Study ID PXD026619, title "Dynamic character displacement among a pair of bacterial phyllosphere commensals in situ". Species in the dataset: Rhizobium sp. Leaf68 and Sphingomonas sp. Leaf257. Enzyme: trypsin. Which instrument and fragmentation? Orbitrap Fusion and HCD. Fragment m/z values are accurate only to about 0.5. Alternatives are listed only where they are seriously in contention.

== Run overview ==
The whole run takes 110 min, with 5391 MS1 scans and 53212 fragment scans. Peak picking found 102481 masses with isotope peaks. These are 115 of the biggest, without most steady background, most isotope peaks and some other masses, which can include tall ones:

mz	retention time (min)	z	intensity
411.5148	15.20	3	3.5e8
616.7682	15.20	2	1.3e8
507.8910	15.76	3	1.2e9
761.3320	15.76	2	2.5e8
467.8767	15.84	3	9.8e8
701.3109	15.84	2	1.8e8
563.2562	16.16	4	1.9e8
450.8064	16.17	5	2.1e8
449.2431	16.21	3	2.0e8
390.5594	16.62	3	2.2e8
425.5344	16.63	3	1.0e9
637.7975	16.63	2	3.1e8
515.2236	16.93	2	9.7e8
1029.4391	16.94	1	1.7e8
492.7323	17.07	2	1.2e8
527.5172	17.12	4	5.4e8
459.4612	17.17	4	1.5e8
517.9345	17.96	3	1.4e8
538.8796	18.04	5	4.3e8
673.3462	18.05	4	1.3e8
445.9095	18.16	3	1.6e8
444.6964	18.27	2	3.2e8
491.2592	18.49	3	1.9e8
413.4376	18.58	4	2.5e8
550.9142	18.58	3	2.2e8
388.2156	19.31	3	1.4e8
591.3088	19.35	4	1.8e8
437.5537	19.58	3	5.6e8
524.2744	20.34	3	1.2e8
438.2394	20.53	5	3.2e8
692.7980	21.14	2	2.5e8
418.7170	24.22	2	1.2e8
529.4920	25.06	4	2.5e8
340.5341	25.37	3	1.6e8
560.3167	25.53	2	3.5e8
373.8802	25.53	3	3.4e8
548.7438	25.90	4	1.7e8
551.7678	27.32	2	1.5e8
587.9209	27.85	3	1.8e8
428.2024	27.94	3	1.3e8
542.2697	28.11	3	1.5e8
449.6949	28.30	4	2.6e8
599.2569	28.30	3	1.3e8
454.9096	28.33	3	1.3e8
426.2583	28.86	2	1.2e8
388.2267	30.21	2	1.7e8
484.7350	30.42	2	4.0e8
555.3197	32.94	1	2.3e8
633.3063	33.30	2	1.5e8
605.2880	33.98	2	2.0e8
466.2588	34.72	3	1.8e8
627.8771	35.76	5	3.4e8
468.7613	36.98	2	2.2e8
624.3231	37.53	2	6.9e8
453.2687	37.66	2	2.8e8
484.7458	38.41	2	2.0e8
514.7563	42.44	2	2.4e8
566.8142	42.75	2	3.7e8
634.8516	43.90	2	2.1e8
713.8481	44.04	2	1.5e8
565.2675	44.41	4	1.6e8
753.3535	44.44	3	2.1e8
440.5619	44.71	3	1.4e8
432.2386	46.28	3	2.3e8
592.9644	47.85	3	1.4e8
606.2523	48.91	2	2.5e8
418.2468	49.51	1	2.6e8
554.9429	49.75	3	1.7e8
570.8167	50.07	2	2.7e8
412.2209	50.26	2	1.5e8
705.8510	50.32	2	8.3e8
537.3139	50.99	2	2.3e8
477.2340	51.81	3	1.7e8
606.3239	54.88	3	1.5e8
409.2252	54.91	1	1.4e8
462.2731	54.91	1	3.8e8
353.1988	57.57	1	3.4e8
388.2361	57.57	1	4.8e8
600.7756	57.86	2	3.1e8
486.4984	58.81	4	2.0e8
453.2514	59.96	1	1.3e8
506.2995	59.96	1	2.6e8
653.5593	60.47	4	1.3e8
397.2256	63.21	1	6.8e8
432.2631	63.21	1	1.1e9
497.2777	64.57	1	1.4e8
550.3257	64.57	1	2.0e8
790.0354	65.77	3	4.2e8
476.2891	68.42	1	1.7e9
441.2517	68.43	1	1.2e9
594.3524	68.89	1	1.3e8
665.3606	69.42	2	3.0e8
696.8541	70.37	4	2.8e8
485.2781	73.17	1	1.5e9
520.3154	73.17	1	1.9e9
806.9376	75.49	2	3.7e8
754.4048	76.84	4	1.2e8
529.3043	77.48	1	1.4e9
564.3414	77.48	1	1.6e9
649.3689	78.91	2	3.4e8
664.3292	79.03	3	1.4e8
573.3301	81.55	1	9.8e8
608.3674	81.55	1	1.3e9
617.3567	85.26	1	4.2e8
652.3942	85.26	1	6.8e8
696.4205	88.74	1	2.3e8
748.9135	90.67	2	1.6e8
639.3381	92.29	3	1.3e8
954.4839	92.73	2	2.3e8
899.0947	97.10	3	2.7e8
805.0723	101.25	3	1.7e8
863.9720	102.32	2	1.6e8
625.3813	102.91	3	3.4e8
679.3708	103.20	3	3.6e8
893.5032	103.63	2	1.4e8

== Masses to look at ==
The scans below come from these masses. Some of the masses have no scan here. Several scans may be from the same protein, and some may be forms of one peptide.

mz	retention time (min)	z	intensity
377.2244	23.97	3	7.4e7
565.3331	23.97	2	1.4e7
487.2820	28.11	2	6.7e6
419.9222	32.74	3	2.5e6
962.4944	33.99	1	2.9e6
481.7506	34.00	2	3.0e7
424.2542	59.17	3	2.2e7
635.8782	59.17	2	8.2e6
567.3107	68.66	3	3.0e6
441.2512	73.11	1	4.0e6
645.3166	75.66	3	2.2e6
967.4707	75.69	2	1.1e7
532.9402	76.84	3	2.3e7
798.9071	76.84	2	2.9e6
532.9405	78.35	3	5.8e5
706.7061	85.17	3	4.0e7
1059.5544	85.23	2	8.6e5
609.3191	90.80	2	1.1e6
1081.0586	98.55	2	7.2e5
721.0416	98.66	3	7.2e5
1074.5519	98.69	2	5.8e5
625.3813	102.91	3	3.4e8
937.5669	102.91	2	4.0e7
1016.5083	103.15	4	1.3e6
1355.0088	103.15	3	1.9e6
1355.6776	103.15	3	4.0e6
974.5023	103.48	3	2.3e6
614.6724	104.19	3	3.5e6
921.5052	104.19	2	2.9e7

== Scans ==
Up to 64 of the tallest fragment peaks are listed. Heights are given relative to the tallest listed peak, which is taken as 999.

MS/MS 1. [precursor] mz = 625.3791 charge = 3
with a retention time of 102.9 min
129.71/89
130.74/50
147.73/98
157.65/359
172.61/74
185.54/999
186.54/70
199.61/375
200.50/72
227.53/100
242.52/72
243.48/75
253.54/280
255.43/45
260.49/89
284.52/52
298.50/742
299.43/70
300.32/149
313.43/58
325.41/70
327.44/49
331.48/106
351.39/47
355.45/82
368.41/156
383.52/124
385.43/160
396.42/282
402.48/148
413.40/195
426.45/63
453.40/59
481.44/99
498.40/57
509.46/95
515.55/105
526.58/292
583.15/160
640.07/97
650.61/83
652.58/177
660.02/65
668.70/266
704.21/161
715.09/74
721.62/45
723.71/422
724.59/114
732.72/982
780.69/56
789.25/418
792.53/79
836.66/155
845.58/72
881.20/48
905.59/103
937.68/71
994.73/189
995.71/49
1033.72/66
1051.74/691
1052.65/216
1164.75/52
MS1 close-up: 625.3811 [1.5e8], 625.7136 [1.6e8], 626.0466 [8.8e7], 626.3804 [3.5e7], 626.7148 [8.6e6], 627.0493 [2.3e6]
Sequence: IALIGAGNIGGTLAHLAALK [secure, 99%]
Source protein: Malate dehydrogenase (mdh, A0A7Y7QVV7, Sphingomonas sanguinis)
Peaks accounted for: 732.72: y16^2 | 298.50: b3 | 1051.74: y11 | 723.71: y7 | 789.25: y17^2 | 526.58: y11^2 or y17^3 | 668.70: y14^2 | 1052.65: y11 isotope | 994.73: y10 | 652.58: y6 | 704.21: y15^2 | 583.15: y12^2 | 385.43: y4-NH3 | 836.66: y8 | 402.48: y4 | 383.52: a4 | 724.59: y7 isotope | 331.48: y3 | 515.55: y5 | 640.07: y13^2 | 260.49: y2 | 845.58: y18^2 | 313.43: y3-H2O | 1164.75: y12 | 995.71: y10 isotope | 881.20: y19^2 | 351.39: y11^3

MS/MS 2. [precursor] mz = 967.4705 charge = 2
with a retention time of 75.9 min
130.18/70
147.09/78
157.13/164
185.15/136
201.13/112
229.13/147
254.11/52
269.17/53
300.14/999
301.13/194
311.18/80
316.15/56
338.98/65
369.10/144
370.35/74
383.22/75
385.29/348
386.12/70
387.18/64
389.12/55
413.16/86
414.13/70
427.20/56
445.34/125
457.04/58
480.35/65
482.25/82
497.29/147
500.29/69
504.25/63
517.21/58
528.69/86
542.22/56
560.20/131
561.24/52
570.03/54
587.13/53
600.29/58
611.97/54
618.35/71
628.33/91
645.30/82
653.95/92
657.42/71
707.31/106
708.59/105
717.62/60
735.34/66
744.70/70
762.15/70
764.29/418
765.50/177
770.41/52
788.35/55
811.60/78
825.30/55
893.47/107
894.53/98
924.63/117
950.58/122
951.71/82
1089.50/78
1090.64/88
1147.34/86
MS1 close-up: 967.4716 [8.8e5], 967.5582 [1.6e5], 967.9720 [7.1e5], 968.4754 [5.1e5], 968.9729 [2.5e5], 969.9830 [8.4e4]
Sequence: ALDLSQC[Carbamidomethyl]GPVEGFDANIK [secure, 99%]
Source protein: Malate dehydrogenase (mdh, A0A7Y7QVV7, Sphingomonas sanguinis)
Peaks accounted for: 300.14: b3 | 764.29: y7 | 385.29: a4 | 157.13: a2 | 185.15: b2 | 560.20: y5 | 445.34: y4 | 893.47: y8 | 707.31: y6 | 653.95: y12^2 | 628.33: b6 | 413.16: b4 | 482.25: b5-H2O | 147.09: y1 | 1089.50: y10 | 500.29: b5 | 600.29: a6 | 542.22: y5-H2O | 427.20: y4-H2O | 788.35: b7 | 770.41: b7-H2O | 561.24: y5 isotope

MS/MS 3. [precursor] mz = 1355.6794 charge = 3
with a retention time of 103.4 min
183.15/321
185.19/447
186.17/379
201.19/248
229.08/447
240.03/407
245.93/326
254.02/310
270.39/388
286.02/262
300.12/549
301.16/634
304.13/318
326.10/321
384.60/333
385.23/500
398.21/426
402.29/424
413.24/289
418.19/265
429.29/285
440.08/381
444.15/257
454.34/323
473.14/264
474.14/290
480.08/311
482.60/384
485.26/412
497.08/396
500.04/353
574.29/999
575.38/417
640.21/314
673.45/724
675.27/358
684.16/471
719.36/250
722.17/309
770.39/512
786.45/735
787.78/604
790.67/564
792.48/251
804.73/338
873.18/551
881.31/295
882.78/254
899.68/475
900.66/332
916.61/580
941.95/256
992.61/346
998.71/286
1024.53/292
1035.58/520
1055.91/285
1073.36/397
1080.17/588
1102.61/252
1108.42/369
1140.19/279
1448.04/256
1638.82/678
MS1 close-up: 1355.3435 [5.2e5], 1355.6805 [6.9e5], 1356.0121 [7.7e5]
Sequence: ALDLSQC[Carbamidomethyl]GPVEGFDANIKGSNDYADIAGADVIIVTAGVAR picked at isotope +2 [favoured, 80%]; alternatively ALDLSQC[Carbamidomethyl]GPVEGFDANIKGSN[Deamidated]DYADIAGADVIIVTAGVAR picked at isotope +1 [outside chance, 5%]; alternatively ALDLSQC[Carbamidomethyl]GPVEGFDAN[Deamidated]IKGSNDYADIAGADVIIVTAGVAR picked at isotope +1 [outside chance, 5%]
The 1 Da shift has two readings: isotope or deamidation.
Source protein: Malate dehydrogenase (mdh, A0A7Y7QVV7, Sphingomonas sanguinis)
Fragments explained for the leading candidate: 574.29: y6 | 786.45: y8 | 673.45: y7 | 1638.82: y33^2 | 300.12: b3 | 899.68: y9 | 185.19: b2 | 402.29: y4 | 575.38: y6 isotope | 500.04: y10^2 or b5 | 900.66: y9 isotope | 1024.53: b10-NH3 | 413.24: b4 | 998.71: y10 | 1140.19: y34-H2O^3 | 473.14: y5

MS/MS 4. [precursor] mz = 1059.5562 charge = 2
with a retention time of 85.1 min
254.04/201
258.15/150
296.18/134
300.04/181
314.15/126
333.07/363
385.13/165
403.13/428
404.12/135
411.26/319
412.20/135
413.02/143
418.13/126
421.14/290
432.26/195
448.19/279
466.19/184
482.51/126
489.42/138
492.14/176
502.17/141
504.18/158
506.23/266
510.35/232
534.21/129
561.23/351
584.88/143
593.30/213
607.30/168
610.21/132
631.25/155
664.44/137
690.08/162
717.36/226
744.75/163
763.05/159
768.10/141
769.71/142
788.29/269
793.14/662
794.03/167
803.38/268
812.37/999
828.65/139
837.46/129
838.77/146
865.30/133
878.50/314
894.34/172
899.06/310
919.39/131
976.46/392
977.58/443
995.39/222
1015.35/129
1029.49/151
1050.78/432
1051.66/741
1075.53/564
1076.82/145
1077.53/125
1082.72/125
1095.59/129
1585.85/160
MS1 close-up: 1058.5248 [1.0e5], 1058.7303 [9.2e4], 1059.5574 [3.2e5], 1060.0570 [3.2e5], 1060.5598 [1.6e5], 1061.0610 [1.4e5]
Sequence: EFSGLPANKVVGMAGVLDSAR [secure, 99%]
Source protein: Malate dehydrogenase (mdh, A0A7Y7QVV7, Sphingomonas sanguinis)
Peaks accounted for: 793.14: y16^2 | 1075.53: y11 | 1050.78: p-H2O^2 | 403.13: b4-H2O | 976.46: y10 | 333.07: y3 | 561.23: y5 | 421.14: b4 | 448.19: y4 | 788.29: y8 or a8 | 506.23: a5 | 717.36: y7 | 631.25: b6 | 404.12: b4-H2O isotope | 919.39: y9 | 534.21: b5

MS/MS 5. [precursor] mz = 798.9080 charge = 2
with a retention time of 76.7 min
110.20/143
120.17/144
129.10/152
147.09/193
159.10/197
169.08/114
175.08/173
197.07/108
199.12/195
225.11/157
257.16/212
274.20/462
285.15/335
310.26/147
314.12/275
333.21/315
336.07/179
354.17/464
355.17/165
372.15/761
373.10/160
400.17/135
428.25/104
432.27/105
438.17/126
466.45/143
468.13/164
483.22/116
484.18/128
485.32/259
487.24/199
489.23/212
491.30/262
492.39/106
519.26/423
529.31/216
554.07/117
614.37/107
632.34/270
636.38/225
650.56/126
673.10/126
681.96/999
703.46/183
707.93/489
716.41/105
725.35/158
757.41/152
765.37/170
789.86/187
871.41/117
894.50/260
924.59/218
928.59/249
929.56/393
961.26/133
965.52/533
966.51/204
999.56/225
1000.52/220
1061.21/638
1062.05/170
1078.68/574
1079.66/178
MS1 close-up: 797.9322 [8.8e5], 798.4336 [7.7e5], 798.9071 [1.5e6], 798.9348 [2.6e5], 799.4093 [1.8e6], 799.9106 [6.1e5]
Sequence: FSHFLAEEFGVSVK [secure, 99%]
Source protein: Malate dehydrogenase (mdh, A0A7Y7QVV7, Sphingomonas sanguinis)
Peaks accounted for: 681.96: y12^2 | 372.15: b3 | 1078.68: y10 | 965.52: y9 | 354.17: b3-H2O | 519.26: b4 | 333.21: y3 | 632.34: b5 | 491.30: a4 | 894.50: y8 | 636.38: y6 | 489.23: y5 | 966.51: y9 isotope | 147.09: y1 | 789.86: p-H2O^2 | 703.46: b6 | 1079.66: y10 isotope | 765.37: y7 | 373.10: b3 isotope | 725.35: y13^2 | 129.10: y1-H2O | 110.20: immonium H | 614.37: b5-H2O | 432.27: y4

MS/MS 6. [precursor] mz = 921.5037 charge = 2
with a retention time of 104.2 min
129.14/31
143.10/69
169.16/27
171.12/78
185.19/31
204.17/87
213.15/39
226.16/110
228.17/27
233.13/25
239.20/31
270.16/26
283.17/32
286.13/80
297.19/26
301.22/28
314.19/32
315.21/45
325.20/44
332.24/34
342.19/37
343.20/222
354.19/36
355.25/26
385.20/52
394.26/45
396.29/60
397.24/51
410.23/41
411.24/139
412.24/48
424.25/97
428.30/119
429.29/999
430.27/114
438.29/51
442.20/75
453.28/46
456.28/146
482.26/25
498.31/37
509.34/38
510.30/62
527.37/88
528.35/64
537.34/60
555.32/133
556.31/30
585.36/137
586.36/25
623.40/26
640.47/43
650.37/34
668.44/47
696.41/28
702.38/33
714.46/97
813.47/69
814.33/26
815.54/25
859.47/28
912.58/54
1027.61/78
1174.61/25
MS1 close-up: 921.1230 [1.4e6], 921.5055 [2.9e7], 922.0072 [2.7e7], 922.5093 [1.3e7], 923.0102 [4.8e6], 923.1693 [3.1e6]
Sequence: GLGDIVLFDVVEGVPQGK [secure, 99%]
Source protein: Malate dehydrogenase (mdh, A0A7Y7QVV7, Sphingomonas sanguinis)
Peaks accounted for: 429.29: y4 | 343.20: b4 | 456.28: b5 | 411.24: y4-H2O | 585.36: y6 | 555.32: b6 | 428.30: a5 | 430.27: y4 isotope | 714.46: y7 | 527.37: a6 | 204.17: y2 | 1027.61: y10 | 171.12: b2 | 143.10: a2 | 813.47: y8 | 528.35: y5 | 510.30: y5-H2O | 537.34: b6-H2O | 438.29: b5-H2O | 668.44: b7 | 325.20: b4-H2O | 640.47: a7 | 650.37: b7-H2O | 332.24: y3 | 314.19: y3-H2O | 129.14: y1-H2O | 556.31: b6 isotope | 696.41: y7-H2O | 228.17: b3 | 814.33: y8 isotope | 1174.61: y11 | 586.36: y6 isotope | 815.54: b8

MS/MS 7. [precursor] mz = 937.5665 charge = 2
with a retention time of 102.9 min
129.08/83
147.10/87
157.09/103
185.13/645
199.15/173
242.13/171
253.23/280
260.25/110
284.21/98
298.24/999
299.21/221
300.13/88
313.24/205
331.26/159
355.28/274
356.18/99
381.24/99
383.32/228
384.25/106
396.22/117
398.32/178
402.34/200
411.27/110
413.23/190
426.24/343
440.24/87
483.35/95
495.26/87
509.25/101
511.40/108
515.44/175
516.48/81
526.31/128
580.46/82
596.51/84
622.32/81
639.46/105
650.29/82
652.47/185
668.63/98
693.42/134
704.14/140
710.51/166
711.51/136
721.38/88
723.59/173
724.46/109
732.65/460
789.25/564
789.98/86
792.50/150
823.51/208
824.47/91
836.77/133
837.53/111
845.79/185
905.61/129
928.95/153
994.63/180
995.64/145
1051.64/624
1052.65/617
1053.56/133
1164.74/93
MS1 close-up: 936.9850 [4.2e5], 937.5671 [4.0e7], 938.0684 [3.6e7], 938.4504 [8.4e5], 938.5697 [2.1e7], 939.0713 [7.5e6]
The same neutral mass as scan 1, at another charge and at about the same time. Recurring here: scan 1's y6, y10, y11, y12, y14^2, y15^2, y16^2 and y17^2.
Sequence: IALIGAGNIGGTLAHLAALK [secure, 99%]
Source protein: Malate dehydrogenase (mdh, A0A7Y7QVV7, Sphingomonas sanguinis)
Peaks accounted for: 298.24: b3 | 185.13: b2 | 1051.64: y11 | 789.25: y17^2 | 732.65: y16^2 | 383.32: a4 | 823.51: b9 | 313.24: y3-H2O | 402.34: y4 | 652.47: y6 | 994.63: y10 | 515.44: y5 | 723.59: y7 or y16-H2O^2 | 242.13: y2-H2O | 710.51: b8 | 331.26: y3 | 995.64: y10 isotope | 704.14: y15^2 | 693.42: b8-NH3 | 526.31: y11^2 | 260.25: y2 | 411.27: b4 | 511.40: a6 | 157.09: a2 | 668.63: y14^2 | 1164.74: y12 | 824.47: b9 isotope | 147.10: y1 | 596.51: b7 | 129.08: y1-H2O | 516.48: y5 isotope

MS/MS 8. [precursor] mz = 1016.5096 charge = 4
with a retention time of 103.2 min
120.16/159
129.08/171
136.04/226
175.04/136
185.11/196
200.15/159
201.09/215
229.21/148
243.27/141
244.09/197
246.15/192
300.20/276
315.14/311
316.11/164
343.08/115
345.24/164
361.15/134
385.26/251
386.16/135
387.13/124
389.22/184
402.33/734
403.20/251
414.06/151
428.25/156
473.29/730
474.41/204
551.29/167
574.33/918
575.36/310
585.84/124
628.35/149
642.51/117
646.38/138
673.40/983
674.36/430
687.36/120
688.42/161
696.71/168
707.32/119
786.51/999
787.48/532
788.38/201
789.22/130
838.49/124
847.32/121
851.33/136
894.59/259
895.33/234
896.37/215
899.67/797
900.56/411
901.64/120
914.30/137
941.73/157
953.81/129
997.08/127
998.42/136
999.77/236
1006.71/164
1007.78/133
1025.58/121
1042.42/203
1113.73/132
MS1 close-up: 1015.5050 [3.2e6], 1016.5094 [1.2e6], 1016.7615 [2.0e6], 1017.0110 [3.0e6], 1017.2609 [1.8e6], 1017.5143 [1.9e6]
Against scan 2, this peptide measures about 2129.08 Da heavier. The peaks in common include scan 2's b2, b3 and b6.
Sequence: ALDLSQC[Carbamidomethyl]GPVEGFDANIKGSNDYADIAGADVIIVTAGVAR [probable, 90%]
Source protein: Malate dehydrogenase (mdh, A0A7Y7QVV7, Sphingomonas sanguinis)
Peaks accounted for: 786.51: y8 | 673.40: y7 | 574.33: y6 | 899.67: y9 | 402.33: y4 | 473.29: y5 | 787.48: y8 isotope | 674.36: y7 isotope | 900.56: y9 isotope | 575.36: y6 isotope | 300.20: b3 | 403.20: y4 isotope | 385.26: y4-NH3 or a4 | 136.04: immonium Y | 474.41: y5 isotope | 185.11: b2 | 246.15: y2 | 345.24: y3 | 120.16: immonium F | 628.35: b6 | 175.04: y1 | 1113.73: y11

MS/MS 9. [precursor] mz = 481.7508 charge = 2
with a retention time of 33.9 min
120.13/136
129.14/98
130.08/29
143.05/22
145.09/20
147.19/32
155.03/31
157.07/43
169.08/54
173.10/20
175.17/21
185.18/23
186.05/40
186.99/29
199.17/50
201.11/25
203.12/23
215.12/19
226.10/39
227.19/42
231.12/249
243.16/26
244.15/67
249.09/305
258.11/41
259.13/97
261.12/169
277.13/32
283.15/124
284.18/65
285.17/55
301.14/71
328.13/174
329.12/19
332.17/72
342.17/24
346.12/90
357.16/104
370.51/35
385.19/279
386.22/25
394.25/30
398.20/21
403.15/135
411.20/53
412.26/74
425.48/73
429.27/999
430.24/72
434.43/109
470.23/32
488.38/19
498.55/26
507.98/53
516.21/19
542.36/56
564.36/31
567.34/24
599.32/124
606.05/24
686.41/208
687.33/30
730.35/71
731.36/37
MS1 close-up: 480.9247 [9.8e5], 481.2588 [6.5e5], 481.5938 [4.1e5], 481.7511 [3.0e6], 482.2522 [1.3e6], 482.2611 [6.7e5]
Sequence: EFSGLPANK [secure, 99%]
Source protein: Malate dehydrogenase (mdh, A0A7Y7QVV7, Sphingomonas sanguinis)
Peaks accounted for: 429.27: y4 | 249.09: a2 | 686.41: y7 | 261.12: y2 | 120.13: immonium F | 403.15: b4-H2O | 599.32: y6 | 129.14: y1-H2O | 259.13: b2-H2O | 346.12: b3-H2O | 412.26: y4-NH3 | 332.17: y3 | 430.24: y4 isotope | 244.15: y2-NH3 | 542.36: y5 | 147.19: y1 | 277.13: b2 | 687.33: y7 isotope | 243.16: y2-H2O | 516.21: b5-H2O

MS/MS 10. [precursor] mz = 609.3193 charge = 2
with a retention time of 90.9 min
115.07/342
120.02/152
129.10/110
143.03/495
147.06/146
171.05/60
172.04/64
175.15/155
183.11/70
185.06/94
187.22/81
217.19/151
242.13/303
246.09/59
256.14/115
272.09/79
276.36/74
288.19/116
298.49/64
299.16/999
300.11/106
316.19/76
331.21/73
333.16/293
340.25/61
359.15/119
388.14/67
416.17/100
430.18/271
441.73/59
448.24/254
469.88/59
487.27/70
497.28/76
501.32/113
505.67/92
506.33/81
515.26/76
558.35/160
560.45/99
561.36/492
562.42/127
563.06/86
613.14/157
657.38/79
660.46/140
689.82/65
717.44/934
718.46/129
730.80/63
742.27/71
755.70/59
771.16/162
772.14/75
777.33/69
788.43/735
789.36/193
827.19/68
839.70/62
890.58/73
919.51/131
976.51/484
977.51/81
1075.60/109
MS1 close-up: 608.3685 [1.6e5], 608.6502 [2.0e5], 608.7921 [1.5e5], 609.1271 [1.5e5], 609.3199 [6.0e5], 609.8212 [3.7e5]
Relative to scan 4, the neutral mass is about 900.47 Da lighter. The peaks in common include that scan's y3, y4, y5, y7, y9, y10 and y11.
Sequence: [Carbamyl]-VVGMAGVLDSAR [probable, 90%]
Source protein: Malate dehydrogenase (mdh, A0A7Y7QVV7, Sphingomonas sanguinis)
Peaks accounted for: 299.16: b3 | 717.44: y7 | 788.43: y8 | 143.03: b1 | 561.36: y5 | 976.51: y10 | 115.07: a1 | 242.13: b2 | 333.16: y3 | 430.18: b4 or y4-H2O | 448.24: y4 | 789.36: y8 isotope | 558.35: b6 | 175.15: y1 | 660.46: y6 | 919.51: y9 | 718.46: y7 isotope | 562.42: y5 isotope | 359.15: y7^2 | 501.32: b5 | 1075.60: y11 | 977.51: y10 isotope | 657.38: b7 | 316.19: y3-NH3 | 246.09: y2

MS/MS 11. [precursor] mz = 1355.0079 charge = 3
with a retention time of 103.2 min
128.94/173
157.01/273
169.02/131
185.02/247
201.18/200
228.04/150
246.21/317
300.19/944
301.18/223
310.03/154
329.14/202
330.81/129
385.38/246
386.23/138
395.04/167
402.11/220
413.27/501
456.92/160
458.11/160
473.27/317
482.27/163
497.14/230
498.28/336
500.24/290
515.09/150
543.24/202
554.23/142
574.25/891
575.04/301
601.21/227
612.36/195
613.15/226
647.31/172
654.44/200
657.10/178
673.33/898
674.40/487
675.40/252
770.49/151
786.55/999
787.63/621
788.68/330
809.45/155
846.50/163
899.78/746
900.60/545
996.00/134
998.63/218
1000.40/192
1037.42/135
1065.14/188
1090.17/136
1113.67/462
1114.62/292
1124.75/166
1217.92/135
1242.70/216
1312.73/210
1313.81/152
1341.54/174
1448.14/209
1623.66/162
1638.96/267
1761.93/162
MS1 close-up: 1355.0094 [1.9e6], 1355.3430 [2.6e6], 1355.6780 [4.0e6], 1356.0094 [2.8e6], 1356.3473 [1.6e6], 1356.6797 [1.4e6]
Same neutral mass as scan 8, at another charge and at about the same time. Shared peaks include that scan's b3, y2, y5, y6, y7, y8, y9 and y11.
Sequence: ALDLSQC[Carbamidomethyl]GPVEGFDANIKGSNDYADIAGADVIIVTAGVAR [probable, 90%]
Source protein: Malate dehydrogenase (mdh, A0A7Y7QVV7, Sphingomonas sanguinis)
Peaks accounted for: 786.55: y8 | 300.19: b3 | 673.33: y7 | 574.25: y6 | 899.78: y9 | 787.63: y8 isotope | 900.60: y9 isotope | 413.27: b4 | 674.40: y7 isotope | 1113.67: y11 | 473.27: y5 | 246.21: y2 | 1114.62: y11 isotope | 500.24: b5 | 185.02: b2 | 998.63: y10 | 1312.73: y14 | 657.10: y14^2 | 482.27: b5-H2O | 1313.81: y14 isotope

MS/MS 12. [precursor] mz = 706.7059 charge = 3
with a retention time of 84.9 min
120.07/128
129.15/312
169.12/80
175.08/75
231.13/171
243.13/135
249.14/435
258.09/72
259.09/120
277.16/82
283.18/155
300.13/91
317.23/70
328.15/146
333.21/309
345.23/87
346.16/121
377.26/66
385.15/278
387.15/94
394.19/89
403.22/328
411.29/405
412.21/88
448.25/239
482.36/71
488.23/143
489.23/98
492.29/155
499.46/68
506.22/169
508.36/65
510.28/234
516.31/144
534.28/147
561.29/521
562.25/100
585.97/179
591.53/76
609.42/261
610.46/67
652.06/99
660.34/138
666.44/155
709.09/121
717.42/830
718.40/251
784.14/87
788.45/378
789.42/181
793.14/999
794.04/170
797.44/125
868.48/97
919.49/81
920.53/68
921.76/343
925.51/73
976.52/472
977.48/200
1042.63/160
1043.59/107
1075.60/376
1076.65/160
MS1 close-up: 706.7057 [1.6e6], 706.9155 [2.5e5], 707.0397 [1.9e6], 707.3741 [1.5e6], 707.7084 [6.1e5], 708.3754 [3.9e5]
Same neutral mass as scan 4, at another charge and at about the same time. Shared peaks include scan 4's y3, y4, y5, y7, y9, y10, y11 and y16^2.
Sequence: EFSGLPANKVVGMAGVLDSAR [secure, 99%]
Source protein: Malate dehydrogenase (mdh, A0A7Y7QVV7, Sphingomonas sanguinis)
Peaks accounted for: 793.14: y16^2 | 717.42: y7 | 561.29: y5 | 976.52: y10 | 249.14: a2 | 788.45: y8 | 1075.60: y11 | 921.76: y19^2 | 403.22: b4-H2O | 333.21: y3 | 718.40: y7 isotope | 448.25: y4 | 977.48: y10 isotope | 789.42: y8 isotope | 585.97: y18^3 | 1076.65: y11 isotope | 534.28: b5 | 516.31: b5-H2O | 660.34: y6 | 120.07: immonium F | 709.09: y14^2 | 346.16: b3-H2O | 259.09: b2-H2O | 562.25: y5 isotope | 652.06: y13^2 | 784.14: y16-H2O^2 | 277.16: b2 | 919.49: y9 | 591.53: b12-H2O^2 | 175.08: y1

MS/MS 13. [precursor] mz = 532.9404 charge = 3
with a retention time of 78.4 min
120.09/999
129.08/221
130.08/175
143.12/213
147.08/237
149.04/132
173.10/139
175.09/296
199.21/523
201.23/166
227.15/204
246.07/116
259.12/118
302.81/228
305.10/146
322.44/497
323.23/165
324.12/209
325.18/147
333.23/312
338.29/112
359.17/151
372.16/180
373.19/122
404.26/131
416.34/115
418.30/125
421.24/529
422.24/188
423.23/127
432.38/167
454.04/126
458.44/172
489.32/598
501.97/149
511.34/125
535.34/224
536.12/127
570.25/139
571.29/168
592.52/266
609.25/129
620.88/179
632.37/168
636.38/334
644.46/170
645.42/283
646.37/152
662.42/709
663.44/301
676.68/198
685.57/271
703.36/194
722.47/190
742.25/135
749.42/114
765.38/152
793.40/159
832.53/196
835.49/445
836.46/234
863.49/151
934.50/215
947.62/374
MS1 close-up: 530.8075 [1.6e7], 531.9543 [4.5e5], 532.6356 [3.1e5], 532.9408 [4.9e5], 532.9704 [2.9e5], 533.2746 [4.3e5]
The same neutral mass as scan 5, in a different charge state, but 2 min later. Shared peaks include that scan's b5, b6, y1, y3, y4, y5, y6 and y7.
Sequence: FSHFLAEEFGVSVK [secure, 99%]
Source protein: Malate dehydrogenase (mdh, A0A7Y7QVV7, Sphingomonas sanguinis)
Peaks accounted for: 120.09: immonium F | 489.32: y5 | 636.38: y6 | 333.23: y3 | 147.08: y1 | 129.08: y1-H2O | 676.68: b12^2 | 832.53: b7 | 703.36: b6 | 372.16: b3 | 632.37: b5 | 432.38: y4 | 765.38: y7 | 246.07: y2

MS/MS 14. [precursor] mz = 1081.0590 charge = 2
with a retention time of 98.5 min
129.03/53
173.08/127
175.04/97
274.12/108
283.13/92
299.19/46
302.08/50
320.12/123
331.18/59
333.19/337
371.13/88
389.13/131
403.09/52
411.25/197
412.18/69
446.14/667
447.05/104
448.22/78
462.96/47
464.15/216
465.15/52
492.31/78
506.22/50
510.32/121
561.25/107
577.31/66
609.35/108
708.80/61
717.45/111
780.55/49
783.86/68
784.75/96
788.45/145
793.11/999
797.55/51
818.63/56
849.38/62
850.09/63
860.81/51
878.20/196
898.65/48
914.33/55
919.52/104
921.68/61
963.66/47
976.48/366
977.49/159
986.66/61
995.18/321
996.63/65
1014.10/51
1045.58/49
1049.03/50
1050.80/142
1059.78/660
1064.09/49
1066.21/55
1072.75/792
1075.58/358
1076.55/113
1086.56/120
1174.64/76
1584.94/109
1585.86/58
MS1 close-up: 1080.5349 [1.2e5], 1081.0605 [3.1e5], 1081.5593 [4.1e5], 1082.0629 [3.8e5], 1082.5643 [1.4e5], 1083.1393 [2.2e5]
Against scan 4, this peptide measures about 43.01 Da heavier. Shared peaks include scan 4's y3, y4, y5, y7, y9, y10, y11 and y16^2. Moved by the same mass: scan 4's b4 to 464.15, b5 to 577.31.
Sequence: [Carbamyl]-EFSGLPANKVVGMAGVLDSAR [probable, 90%]
Source protein: Malate dehydrogenase (mdh, A0A7Y7QVV7, Sphingomonas sanguinis)
Peaks accounted for: 793.11: y16^2 | 446.14: b4-H2O | 976.48: y10 | 1075.58: y11 | 333.19: y3 | 995.18: y20^2 | 464.15: b4 | 878.20: y18^2 | 977.49: y10 isotope | 788.45: y8 | 389.13: b3-H2O | 173.08: b1 | 320.12: b2 | 1086.56: b10 | 1076.55: y11 isotope | 717.45: y7 | 1584.94: y16 | 561.25: y5 | 447.05: b4-H2O isotope | 919.52: y9 | 175.04: y1 | 448.22: y4 | 1174.64: y12 | 577.31: b5 | 849.38: y17^2 | 921.68: y19^2 | 708.80: y14^2 | 1585.86: y16 isotope | 465.15: b4 isotope | 302.08: b2-H2O

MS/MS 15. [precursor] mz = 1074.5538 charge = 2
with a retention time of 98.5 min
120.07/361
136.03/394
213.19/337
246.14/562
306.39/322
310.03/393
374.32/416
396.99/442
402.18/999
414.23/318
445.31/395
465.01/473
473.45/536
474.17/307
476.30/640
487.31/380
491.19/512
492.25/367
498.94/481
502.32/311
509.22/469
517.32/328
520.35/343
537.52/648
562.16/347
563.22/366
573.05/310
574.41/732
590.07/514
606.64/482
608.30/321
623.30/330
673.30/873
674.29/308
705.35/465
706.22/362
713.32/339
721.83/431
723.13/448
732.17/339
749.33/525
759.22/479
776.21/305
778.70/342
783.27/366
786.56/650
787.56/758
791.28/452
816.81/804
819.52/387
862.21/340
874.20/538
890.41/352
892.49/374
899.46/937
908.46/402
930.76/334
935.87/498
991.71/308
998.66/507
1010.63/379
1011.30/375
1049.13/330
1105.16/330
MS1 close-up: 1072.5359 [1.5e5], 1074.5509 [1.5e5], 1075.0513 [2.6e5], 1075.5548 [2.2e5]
Relative to scan 11, the neutral mass is about 1914.91 Da lighter. Shared peaks include scan 11's y2, y5, y6, y7, y8, y9 and y10.
Sequence: GSNDYADIAGADVIIVTAGVAR [secure, 99%]
Source protein: Malate dehydrogenase (mdh, A0A7Y7QVV7, Sphingomonas sanguinis)
Peaks accounted for: 402.18: y4 | 899.46: y9 | 673.30: y7 | 574.41: y6 | 786.56: y8 | 246.14: y2 | 473.45: y5 | 998.66: y10 | 723.13: b7 | 374.32: b4 | 136.03: immonium Y | 608.30: b6 | 674.29: y7 isotope

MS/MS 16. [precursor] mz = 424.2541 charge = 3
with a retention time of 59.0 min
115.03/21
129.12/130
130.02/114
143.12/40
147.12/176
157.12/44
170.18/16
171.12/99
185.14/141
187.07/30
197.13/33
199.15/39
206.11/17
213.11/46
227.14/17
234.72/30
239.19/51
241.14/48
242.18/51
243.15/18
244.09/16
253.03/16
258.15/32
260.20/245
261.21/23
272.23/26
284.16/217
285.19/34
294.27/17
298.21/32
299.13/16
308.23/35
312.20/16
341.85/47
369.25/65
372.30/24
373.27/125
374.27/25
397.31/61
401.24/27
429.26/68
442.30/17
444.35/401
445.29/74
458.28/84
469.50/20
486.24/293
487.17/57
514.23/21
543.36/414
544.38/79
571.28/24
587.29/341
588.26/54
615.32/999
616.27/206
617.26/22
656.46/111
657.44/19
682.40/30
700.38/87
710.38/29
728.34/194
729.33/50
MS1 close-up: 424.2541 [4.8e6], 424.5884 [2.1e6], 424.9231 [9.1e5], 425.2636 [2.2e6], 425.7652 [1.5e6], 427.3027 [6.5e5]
Sequence: TRGGGGEIVALLK [secure, 99%]
Source protein: Malate dehydrogenase (mdh, A0A7Y7QVV7, Sphingomonas sanguinis)
Peaks accounted for: 615.32: b7 | 543.36: y5 | 444.35: y4 | 486.24: b6 | 260.20: y2 | 616.27: b7 isotope | 728.34: b8 | 147.12: y1 | 129.12: y1-H2O | 373.27: y3 | 656.46: y6 | 700.38: a8 | 458.28: a6 | 544.38: y5 isotope | 445.29: y4 isotope | 429.26: b5 | 487.17: b6 isotope | 242.18: y2-H2O | 729.33: b8 isotope | 241.14: b2-NH3 | 308.23: b7^2 | 258.15: b2 | 710.38: b8-H2O | 272.23: y5^2 | 374.27: y3 isotope | 372.30: b4 | 657.44: y6 isotope

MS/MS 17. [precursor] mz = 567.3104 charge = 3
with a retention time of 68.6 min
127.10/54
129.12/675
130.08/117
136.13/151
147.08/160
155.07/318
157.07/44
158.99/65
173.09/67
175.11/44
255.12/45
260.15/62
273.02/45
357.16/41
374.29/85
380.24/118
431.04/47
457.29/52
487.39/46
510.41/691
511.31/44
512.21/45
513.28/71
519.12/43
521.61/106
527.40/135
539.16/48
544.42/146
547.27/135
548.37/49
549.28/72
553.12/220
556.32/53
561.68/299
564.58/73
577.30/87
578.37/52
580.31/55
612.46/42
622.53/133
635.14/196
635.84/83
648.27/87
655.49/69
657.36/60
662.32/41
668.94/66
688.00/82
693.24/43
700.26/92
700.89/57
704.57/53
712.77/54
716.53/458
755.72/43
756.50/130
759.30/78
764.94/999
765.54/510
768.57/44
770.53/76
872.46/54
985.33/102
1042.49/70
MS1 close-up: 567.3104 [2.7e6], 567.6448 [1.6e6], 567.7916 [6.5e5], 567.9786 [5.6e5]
Sequence: [Carbamyl]-KPGMSRDDLLGINLK [probable, 90%]
Source protein: Malate dehydrogenase (mdh, A0A7Y7QVV7, Sphingomonas sanguinis)
Peaks accounted for: 764.94: y14^2 | 510.41: y14^3 | 129.12: y1-H2O | 716.53: y13^2 | 561.68: p-H2O^3 | 147.08: y1 | 544.42: y5 | 527.40: y5-NH3 or b5-NH3 | 622.53: y11^2 | 700.26: b6 | 374.29: y3 | 688.00: y12^2 | 770.53: y7 | 260.15: y2 | 657.36: y6 | 457.29: b4 | 487.39: y4

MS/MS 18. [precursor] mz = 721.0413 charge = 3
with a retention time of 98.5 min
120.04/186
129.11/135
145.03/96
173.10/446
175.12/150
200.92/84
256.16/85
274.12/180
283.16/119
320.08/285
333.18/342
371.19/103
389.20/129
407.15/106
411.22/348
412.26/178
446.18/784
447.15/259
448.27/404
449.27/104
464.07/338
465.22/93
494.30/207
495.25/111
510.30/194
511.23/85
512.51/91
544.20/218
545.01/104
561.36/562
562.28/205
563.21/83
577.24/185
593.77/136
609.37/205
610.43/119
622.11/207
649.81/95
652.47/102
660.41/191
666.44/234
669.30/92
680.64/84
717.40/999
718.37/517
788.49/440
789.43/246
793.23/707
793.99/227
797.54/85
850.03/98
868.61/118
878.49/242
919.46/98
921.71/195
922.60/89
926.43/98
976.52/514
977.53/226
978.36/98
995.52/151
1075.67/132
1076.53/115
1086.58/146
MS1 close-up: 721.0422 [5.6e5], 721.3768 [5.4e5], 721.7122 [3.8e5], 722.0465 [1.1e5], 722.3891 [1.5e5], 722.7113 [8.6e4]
Same neutral mass as scan 14, at another charge and at about the same time. Shared peaks include scan 14's y7, y8, y9, y10, y11, y16^2, y19^2 and y20^2.
Sequence: [Carbamyl]-EFSGLPANKVVGMAGVLDSAR [probable, 90%]
Source protein: Malate dehydrogenase (mdh, A0A7Y7QVV7, Sphingomonas sanguinis)
Peaks accounted for: 717.40: y7 | 446.18: b4-H2O | 793.23: y16^2 | 561.36: y5 | 718.37: y7 isotope | 976.52: y10 | 173.10: b1 | 788.49: y8 | 448.27: y4 | 333.18: y3 | 464.07: b4 | 320.08: b2 | 447.15: b4-H2O isotope | 789.43: y8 isotope | 977.53: y10 isotope | 544.20: b10^2 or y5-NH3 | 494.30: b9^2 | 622.11: b12^2 | 562.28: y5 isotope | 921.71: y19^2 | 660.41: y6 | 120.04: immonium F | 577.24: b5 | 995.52: y20^2 | 175.12: y1 | 1086.58: b10 | 1075.67: y11 | 389.20: b3-H2O | 407.15: b3 | 449.27: y4 isotope | 919.46: y9 | 145.03: a1 | 465.22: b4 isotope

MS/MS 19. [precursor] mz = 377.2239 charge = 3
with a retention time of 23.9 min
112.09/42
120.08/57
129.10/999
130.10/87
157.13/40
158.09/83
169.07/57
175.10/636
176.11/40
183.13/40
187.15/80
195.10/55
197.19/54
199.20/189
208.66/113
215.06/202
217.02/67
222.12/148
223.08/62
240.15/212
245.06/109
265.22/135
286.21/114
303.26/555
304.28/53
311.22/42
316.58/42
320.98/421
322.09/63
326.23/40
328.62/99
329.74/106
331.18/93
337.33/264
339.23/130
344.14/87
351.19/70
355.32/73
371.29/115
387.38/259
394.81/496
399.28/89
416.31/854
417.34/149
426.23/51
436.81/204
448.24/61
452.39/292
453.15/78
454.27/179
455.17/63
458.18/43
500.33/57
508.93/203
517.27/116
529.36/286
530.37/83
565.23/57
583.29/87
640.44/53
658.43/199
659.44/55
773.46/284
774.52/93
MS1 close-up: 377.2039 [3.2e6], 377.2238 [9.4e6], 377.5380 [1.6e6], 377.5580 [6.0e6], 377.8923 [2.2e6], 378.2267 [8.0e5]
Sequence: EKVDEIIKR [secure, 99%]
Source protein: Malate dehydrogenase (mdh, A0A7Y7QVV7, Sphingomonas sanguinis)
Peaks accounted for: 416.31: y3 | 175.10: y1 | 303.26: y2 | 529.36: y4 | 773.46: y6 | 387.38: y6^2 | 240.15: b2-H2O | 436.81: y7^2 | 658.43: y5 | 454.27: b4-H2O | 417.34: y3 isotope | 265.22: y4^2 | 339.23: b3-H2O | 371.29: p-H2O^3 | 286.21: y2-NH3 | 208.66: y3^2 | 329.74: y5^2 | 774.52: y6 isotope | 399.28: y3-NH3 | 583.29: b5-H2O | 530.37: y4 isotope | 158.09: y1-NH3 | 659.44: y5 isotope | 640.44: y5-H2O | 157.13: y1-H2O

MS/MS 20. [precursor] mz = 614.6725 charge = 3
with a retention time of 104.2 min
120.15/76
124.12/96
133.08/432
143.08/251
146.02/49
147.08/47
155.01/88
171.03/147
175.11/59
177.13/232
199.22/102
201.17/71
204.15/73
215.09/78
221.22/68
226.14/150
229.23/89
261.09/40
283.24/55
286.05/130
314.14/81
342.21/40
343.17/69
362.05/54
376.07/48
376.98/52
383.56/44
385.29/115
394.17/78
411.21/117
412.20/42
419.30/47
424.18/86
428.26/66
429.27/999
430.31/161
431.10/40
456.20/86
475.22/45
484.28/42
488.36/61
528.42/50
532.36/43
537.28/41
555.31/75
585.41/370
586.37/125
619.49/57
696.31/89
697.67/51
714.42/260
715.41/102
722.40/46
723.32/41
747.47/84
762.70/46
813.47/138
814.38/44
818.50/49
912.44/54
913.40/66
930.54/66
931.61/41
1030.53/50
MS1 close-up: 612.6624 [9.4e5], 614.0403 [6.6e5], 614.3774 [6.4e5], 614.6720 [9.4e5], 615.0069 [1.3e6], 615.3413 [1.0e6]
The same neutral mass as scan 6, at another charge and at about the same time. Shared peaks include that scan's b5, b6, y2, y4, y5, y6, y7 and y8.
Sequence: GLGDIVLFDVVEGVPQGK [secure, 99%]
Source protein: Malate dehydrogenase (mdh, A0A7Y7QVV7, Sphingomonas sanguinis)
Peaks accounted for: 429.27: y4 | 585.41: y6 | 714.42: y7 | 143.08: a2 | 430.31: y4 isotope | 171.03: b2 | 813.47: y8 | 586.37: y6 isotope | 411.21: y4-H2O | 715.41: y7 isotope | 696.31: y7-H2O | 456.20: b5 | 314.14: y3-H2O | 120.15: immonium F | 555.31: b6 | 204.15: y2 | 343.17: b4 | 930.54: b9 | 428.26: a5 | 528.42: y5 | 814.38: y8 isotope | 931.61: b9 isotope | 537.28: b6-H2O

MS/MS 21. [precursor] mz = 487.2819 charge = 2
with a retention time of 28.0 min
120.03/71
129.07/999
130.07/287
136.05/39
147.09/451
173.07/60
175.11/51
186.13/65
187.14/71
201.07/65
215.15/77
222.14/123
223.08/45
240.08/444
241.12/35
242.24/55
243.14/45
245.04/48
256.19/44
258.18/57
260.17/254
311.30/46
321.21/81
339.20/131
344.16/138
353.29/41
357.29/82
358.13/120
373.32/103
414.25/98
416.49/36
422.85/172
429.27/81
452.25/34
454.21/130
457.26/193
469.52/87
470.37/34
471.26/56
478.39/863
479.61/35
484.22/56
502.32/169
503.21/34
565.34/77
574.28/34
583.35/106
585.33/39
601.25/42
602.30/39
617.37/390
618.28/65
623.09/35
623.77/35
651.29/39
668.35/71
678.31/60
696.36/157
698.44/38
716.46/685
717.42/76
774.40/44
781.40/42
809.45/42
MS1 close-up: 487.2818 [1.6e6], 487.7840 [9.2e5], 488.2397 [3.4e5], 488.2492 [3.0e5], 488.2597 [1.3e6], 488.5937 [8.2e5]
Compared with scan 19, the neutral mass is about 156.10 Da lighter. Moved by the same mass: that scan's y2 to 147.09 (y1 here), y3 to 260.17 (y2 here), y4 to 373.32 (y3 here), y5 to 502.32 (y4 here), y6 to 617.37 (y5 here).
Sequence: EKVDEIIK [secure, 99%]
Source protein: Malate dehydrogenase (mdh, A0A7Y7QVV7, Sphingomonas sanguinis)
Peaks accounted for: 129.07: y1-H2O | 478.39: p-H2O^2 | 716.46: y6 | 147.09: y1 | 240.08: b2-H2O | 617.37: y5 | 260.17: y2 | 422.85: y7^2 | 502.32: y4 | 696.36: b6-H2O | 339.20: b3-H2O | 454.21: b4-H2O | 583.35: b5-H2O | 373.32: y3 | 357.29: b3 | 717.42: y6 isotope | 618.28: y5 isotope | 258.18: b2 | 242.24: y2-H2O | 601.25: b5 | 809.45: b7-H2O | 698.44: y6-H2O | 503.21: y4 isotope

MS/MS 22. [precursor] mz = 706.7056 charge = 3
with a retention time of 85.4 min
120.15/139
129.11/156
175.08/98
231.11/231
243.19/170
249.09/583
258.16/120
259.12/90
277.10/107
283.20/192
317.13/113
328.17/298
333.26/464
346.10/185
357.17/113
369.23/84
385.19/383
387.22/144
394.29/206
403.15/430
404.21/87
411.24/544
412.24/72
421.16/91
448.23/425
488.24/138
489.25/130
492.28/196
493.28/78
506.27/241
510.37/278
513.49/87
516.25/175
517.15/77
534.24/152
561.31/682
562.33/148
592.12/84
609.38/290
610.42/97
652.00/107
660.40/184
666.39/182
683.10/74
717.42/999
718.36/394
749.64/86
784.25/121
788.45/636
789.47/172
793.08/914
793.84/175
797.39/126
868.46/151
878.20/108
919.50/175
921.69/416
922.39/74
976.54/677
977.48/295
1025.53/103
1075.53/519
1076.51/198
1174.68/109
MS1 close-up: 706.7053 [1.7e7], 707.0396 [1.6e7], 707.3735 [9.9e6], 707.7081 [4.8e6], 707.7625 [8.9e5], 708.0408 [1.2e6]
The same precursor as scan 12 and at about the same time. Recurring here: scan 12's y7, y8, y9, y10, y11, y13^2, y16^2 and y19^2.
Sequence: EFSGLPANKVVGMAGVLDSAR [secure, 99%]
Source protein: Malate dehydrogenase (mdh, A0A7Y7QVV7, Sphingomonas sanguinis)
Peaks accounted for: 717.42: y7 | 793.08: y16^2 | 561.31: y5 | 976.54: y10 | 788.45: y8 | 249.09: a2 | 1075.53: y11 | 333.26: y3 | 403.15: b4-H2O | 448.23: y4 | 921.69: y19^2 | 718.36: y7 isotope | 977.48: y10 isotope | 506.27: a5 | 1076.51: y11 isotope | 346.10: b3-H2O | 660.40: y6 | 919.50: y9 | 516.25: b5-H2O | 789.47: y8 isotope | 534.24: b5 | 562.33: y5 isotope | 120.15: immonium F | 1174.68: y12 | 878.20: y18^2 | 277.10: b2 | 652.00: y13^2 | 1025.53: b10-H2O | 175.08: y1 | 421.16: b4 | 404.21: b4-H2O isotope | 513.49: b10-H2O^2 | 517.15: b5-H2O isotope

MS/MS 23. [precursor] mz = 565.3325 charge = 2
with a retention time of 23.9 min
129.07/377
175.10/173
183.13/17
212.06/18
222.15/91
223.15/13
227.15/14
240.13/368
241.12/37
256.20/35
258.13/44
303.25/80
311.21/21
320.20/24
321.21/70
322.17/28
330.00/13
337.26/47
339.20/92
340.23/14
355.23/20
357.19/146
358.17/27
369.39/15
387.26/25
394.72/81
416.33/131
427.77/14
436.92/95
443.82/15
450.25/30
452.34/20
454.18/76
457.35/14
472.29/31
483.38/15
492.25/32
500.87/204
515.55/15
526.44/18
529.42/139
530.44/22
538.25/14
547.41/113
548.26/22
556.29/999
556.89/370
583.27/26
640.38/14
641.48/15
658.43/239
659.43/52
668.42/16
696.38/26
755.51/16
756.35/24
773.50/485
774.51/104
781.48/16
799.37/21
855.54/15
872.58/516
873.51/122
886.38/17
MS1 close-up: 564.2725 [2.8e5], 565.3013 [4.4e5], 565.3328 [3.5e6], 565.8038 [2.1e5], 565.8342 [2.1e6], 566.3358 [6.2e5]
Same neutral mass as scan 19, in a different charge state and at about the same time. The peaks in common include scan 19's y1, y2, y3, y4, y5, y6, y6^2 and y7^2.
Sequence: EKVDEIIKR [secure, 99%]
Source protein: Malate dehydrogenase (mdh, A0A7Y7QVV7, Sphingomonas sanguinis)
Peaks accounted for: 556.29: p-H2O^2 | 872.58: y7 | 773.50: y6 | 240.13: b2-H2O | 658.43: y5 | 500.87: y8^2 | 175.10: y1 | 357.19: b3 | 529.42: y4 | 416.33: y3 | 873.51: y7 isotope | 774.51: y6 isotope | 436.92: y7^2 | 339.20: b3-H2O | 303.25: y2 | 454.18: b4-H2O | 659.43: y5 isotope | 258.13: b2 | 472.29: b4 | 358.17: b3 isotope | 696.38: b6-H2O | 583.27: b5-H2O | 387.26: y6^2 | 530.44: y4 isotope

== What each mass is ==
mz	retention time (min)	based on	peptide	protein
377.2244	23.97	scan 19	EKVDEIIKR	mdh
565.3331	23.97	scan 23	EKVDEIIKR	mdh
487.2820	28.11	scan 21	EKVDEIIK	mdh
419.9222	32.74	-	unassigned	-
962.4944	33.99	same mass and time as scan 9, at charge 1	EFSGLPANK	mdh
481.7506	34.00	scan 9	EFSGLPANK	mdh
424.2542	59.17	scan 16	TRGGGGEIVALLK	mdh
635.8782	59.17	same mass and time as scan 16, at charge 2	TRGGGGEIVALLK	mdh
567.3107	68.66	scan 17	[Carbamyl]-KPGMSRDDLLGINLK	mdh
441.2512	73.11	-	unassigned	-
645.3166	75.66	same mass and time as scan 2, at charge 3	ALDLSQC[Carbamidomethyl]GPVEGFDANIK	mdh
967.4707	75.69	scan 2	ALDLSQC[Carbamidomethyl]GPVEGFDANIK	mdh
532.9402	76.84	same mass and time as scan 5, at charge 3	FSHFLAEEFGVSVK	mdh
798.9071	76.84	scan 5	FSHFLAEEFGVSVK	mdh
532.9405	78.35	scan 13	FSHFLAEEFGVSVK	mdh
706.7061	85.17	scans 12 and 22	EFSGLPANKVVGMAGVLDSAR	mdh
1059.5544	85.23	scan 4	EFSGLPANKVVGMAGVLDSAR	mdh
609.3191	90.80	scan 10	[Carbamyl]-VVGMAGVLDSAR	mdh
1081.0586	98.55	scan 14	[Carbamyl]-EFSGLPANKVVGMAGVLDSAR	mdh
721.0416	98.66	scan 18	[Carbamyl]-EFSGLPANKVVGMAGVLDSAR	mdh
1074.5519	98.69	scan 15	GSNDYADIAGADVIIVTAGVAR	mdh
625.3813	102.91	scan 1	IALIGAGNIGGTLAHLAALK	mdh
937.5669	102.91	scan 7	IALIGAGNIGGTLAHLAALK	mdh
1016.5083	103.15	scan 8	ALDLSQC[Carbamidomethyl]GPVEGFDANIKGSNDYADIAGADVIIVTAGVAR	mdh
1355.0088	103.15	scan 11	ALDLSQC[Carbamidomethyl]GPVEGFDANIKGSNDYADIAGADVIIVTAGVAR	mdh
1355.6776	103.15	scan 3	ALDLSQC[Carbamidomethyl]GPVEGFDANIKGSNDYADIAGADVIIVTAGVAR picked at isotope +2 (uncertain)	mdh
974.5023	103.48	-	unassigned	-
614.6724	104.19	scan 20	GLGDIVLFDVVEGVPQGK	mdh
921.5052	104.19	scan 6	GLGDIVLFDVVEGVPQGK	mdh

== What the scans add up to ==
- Scans 1, 2, 3, 4, 5, 6, 7, 8, 9, 10, 11, 12, 13, 14, 15, 16, 17, 18, 19, 20, 21, 22 and 23: 13 peptides of Malate dehydrogenase (mdh, A0A7Y7QVV7, Sphingomonas sanguinis). These scans cover residues 6-98, 132-166 and 206-227 of its 320 residues.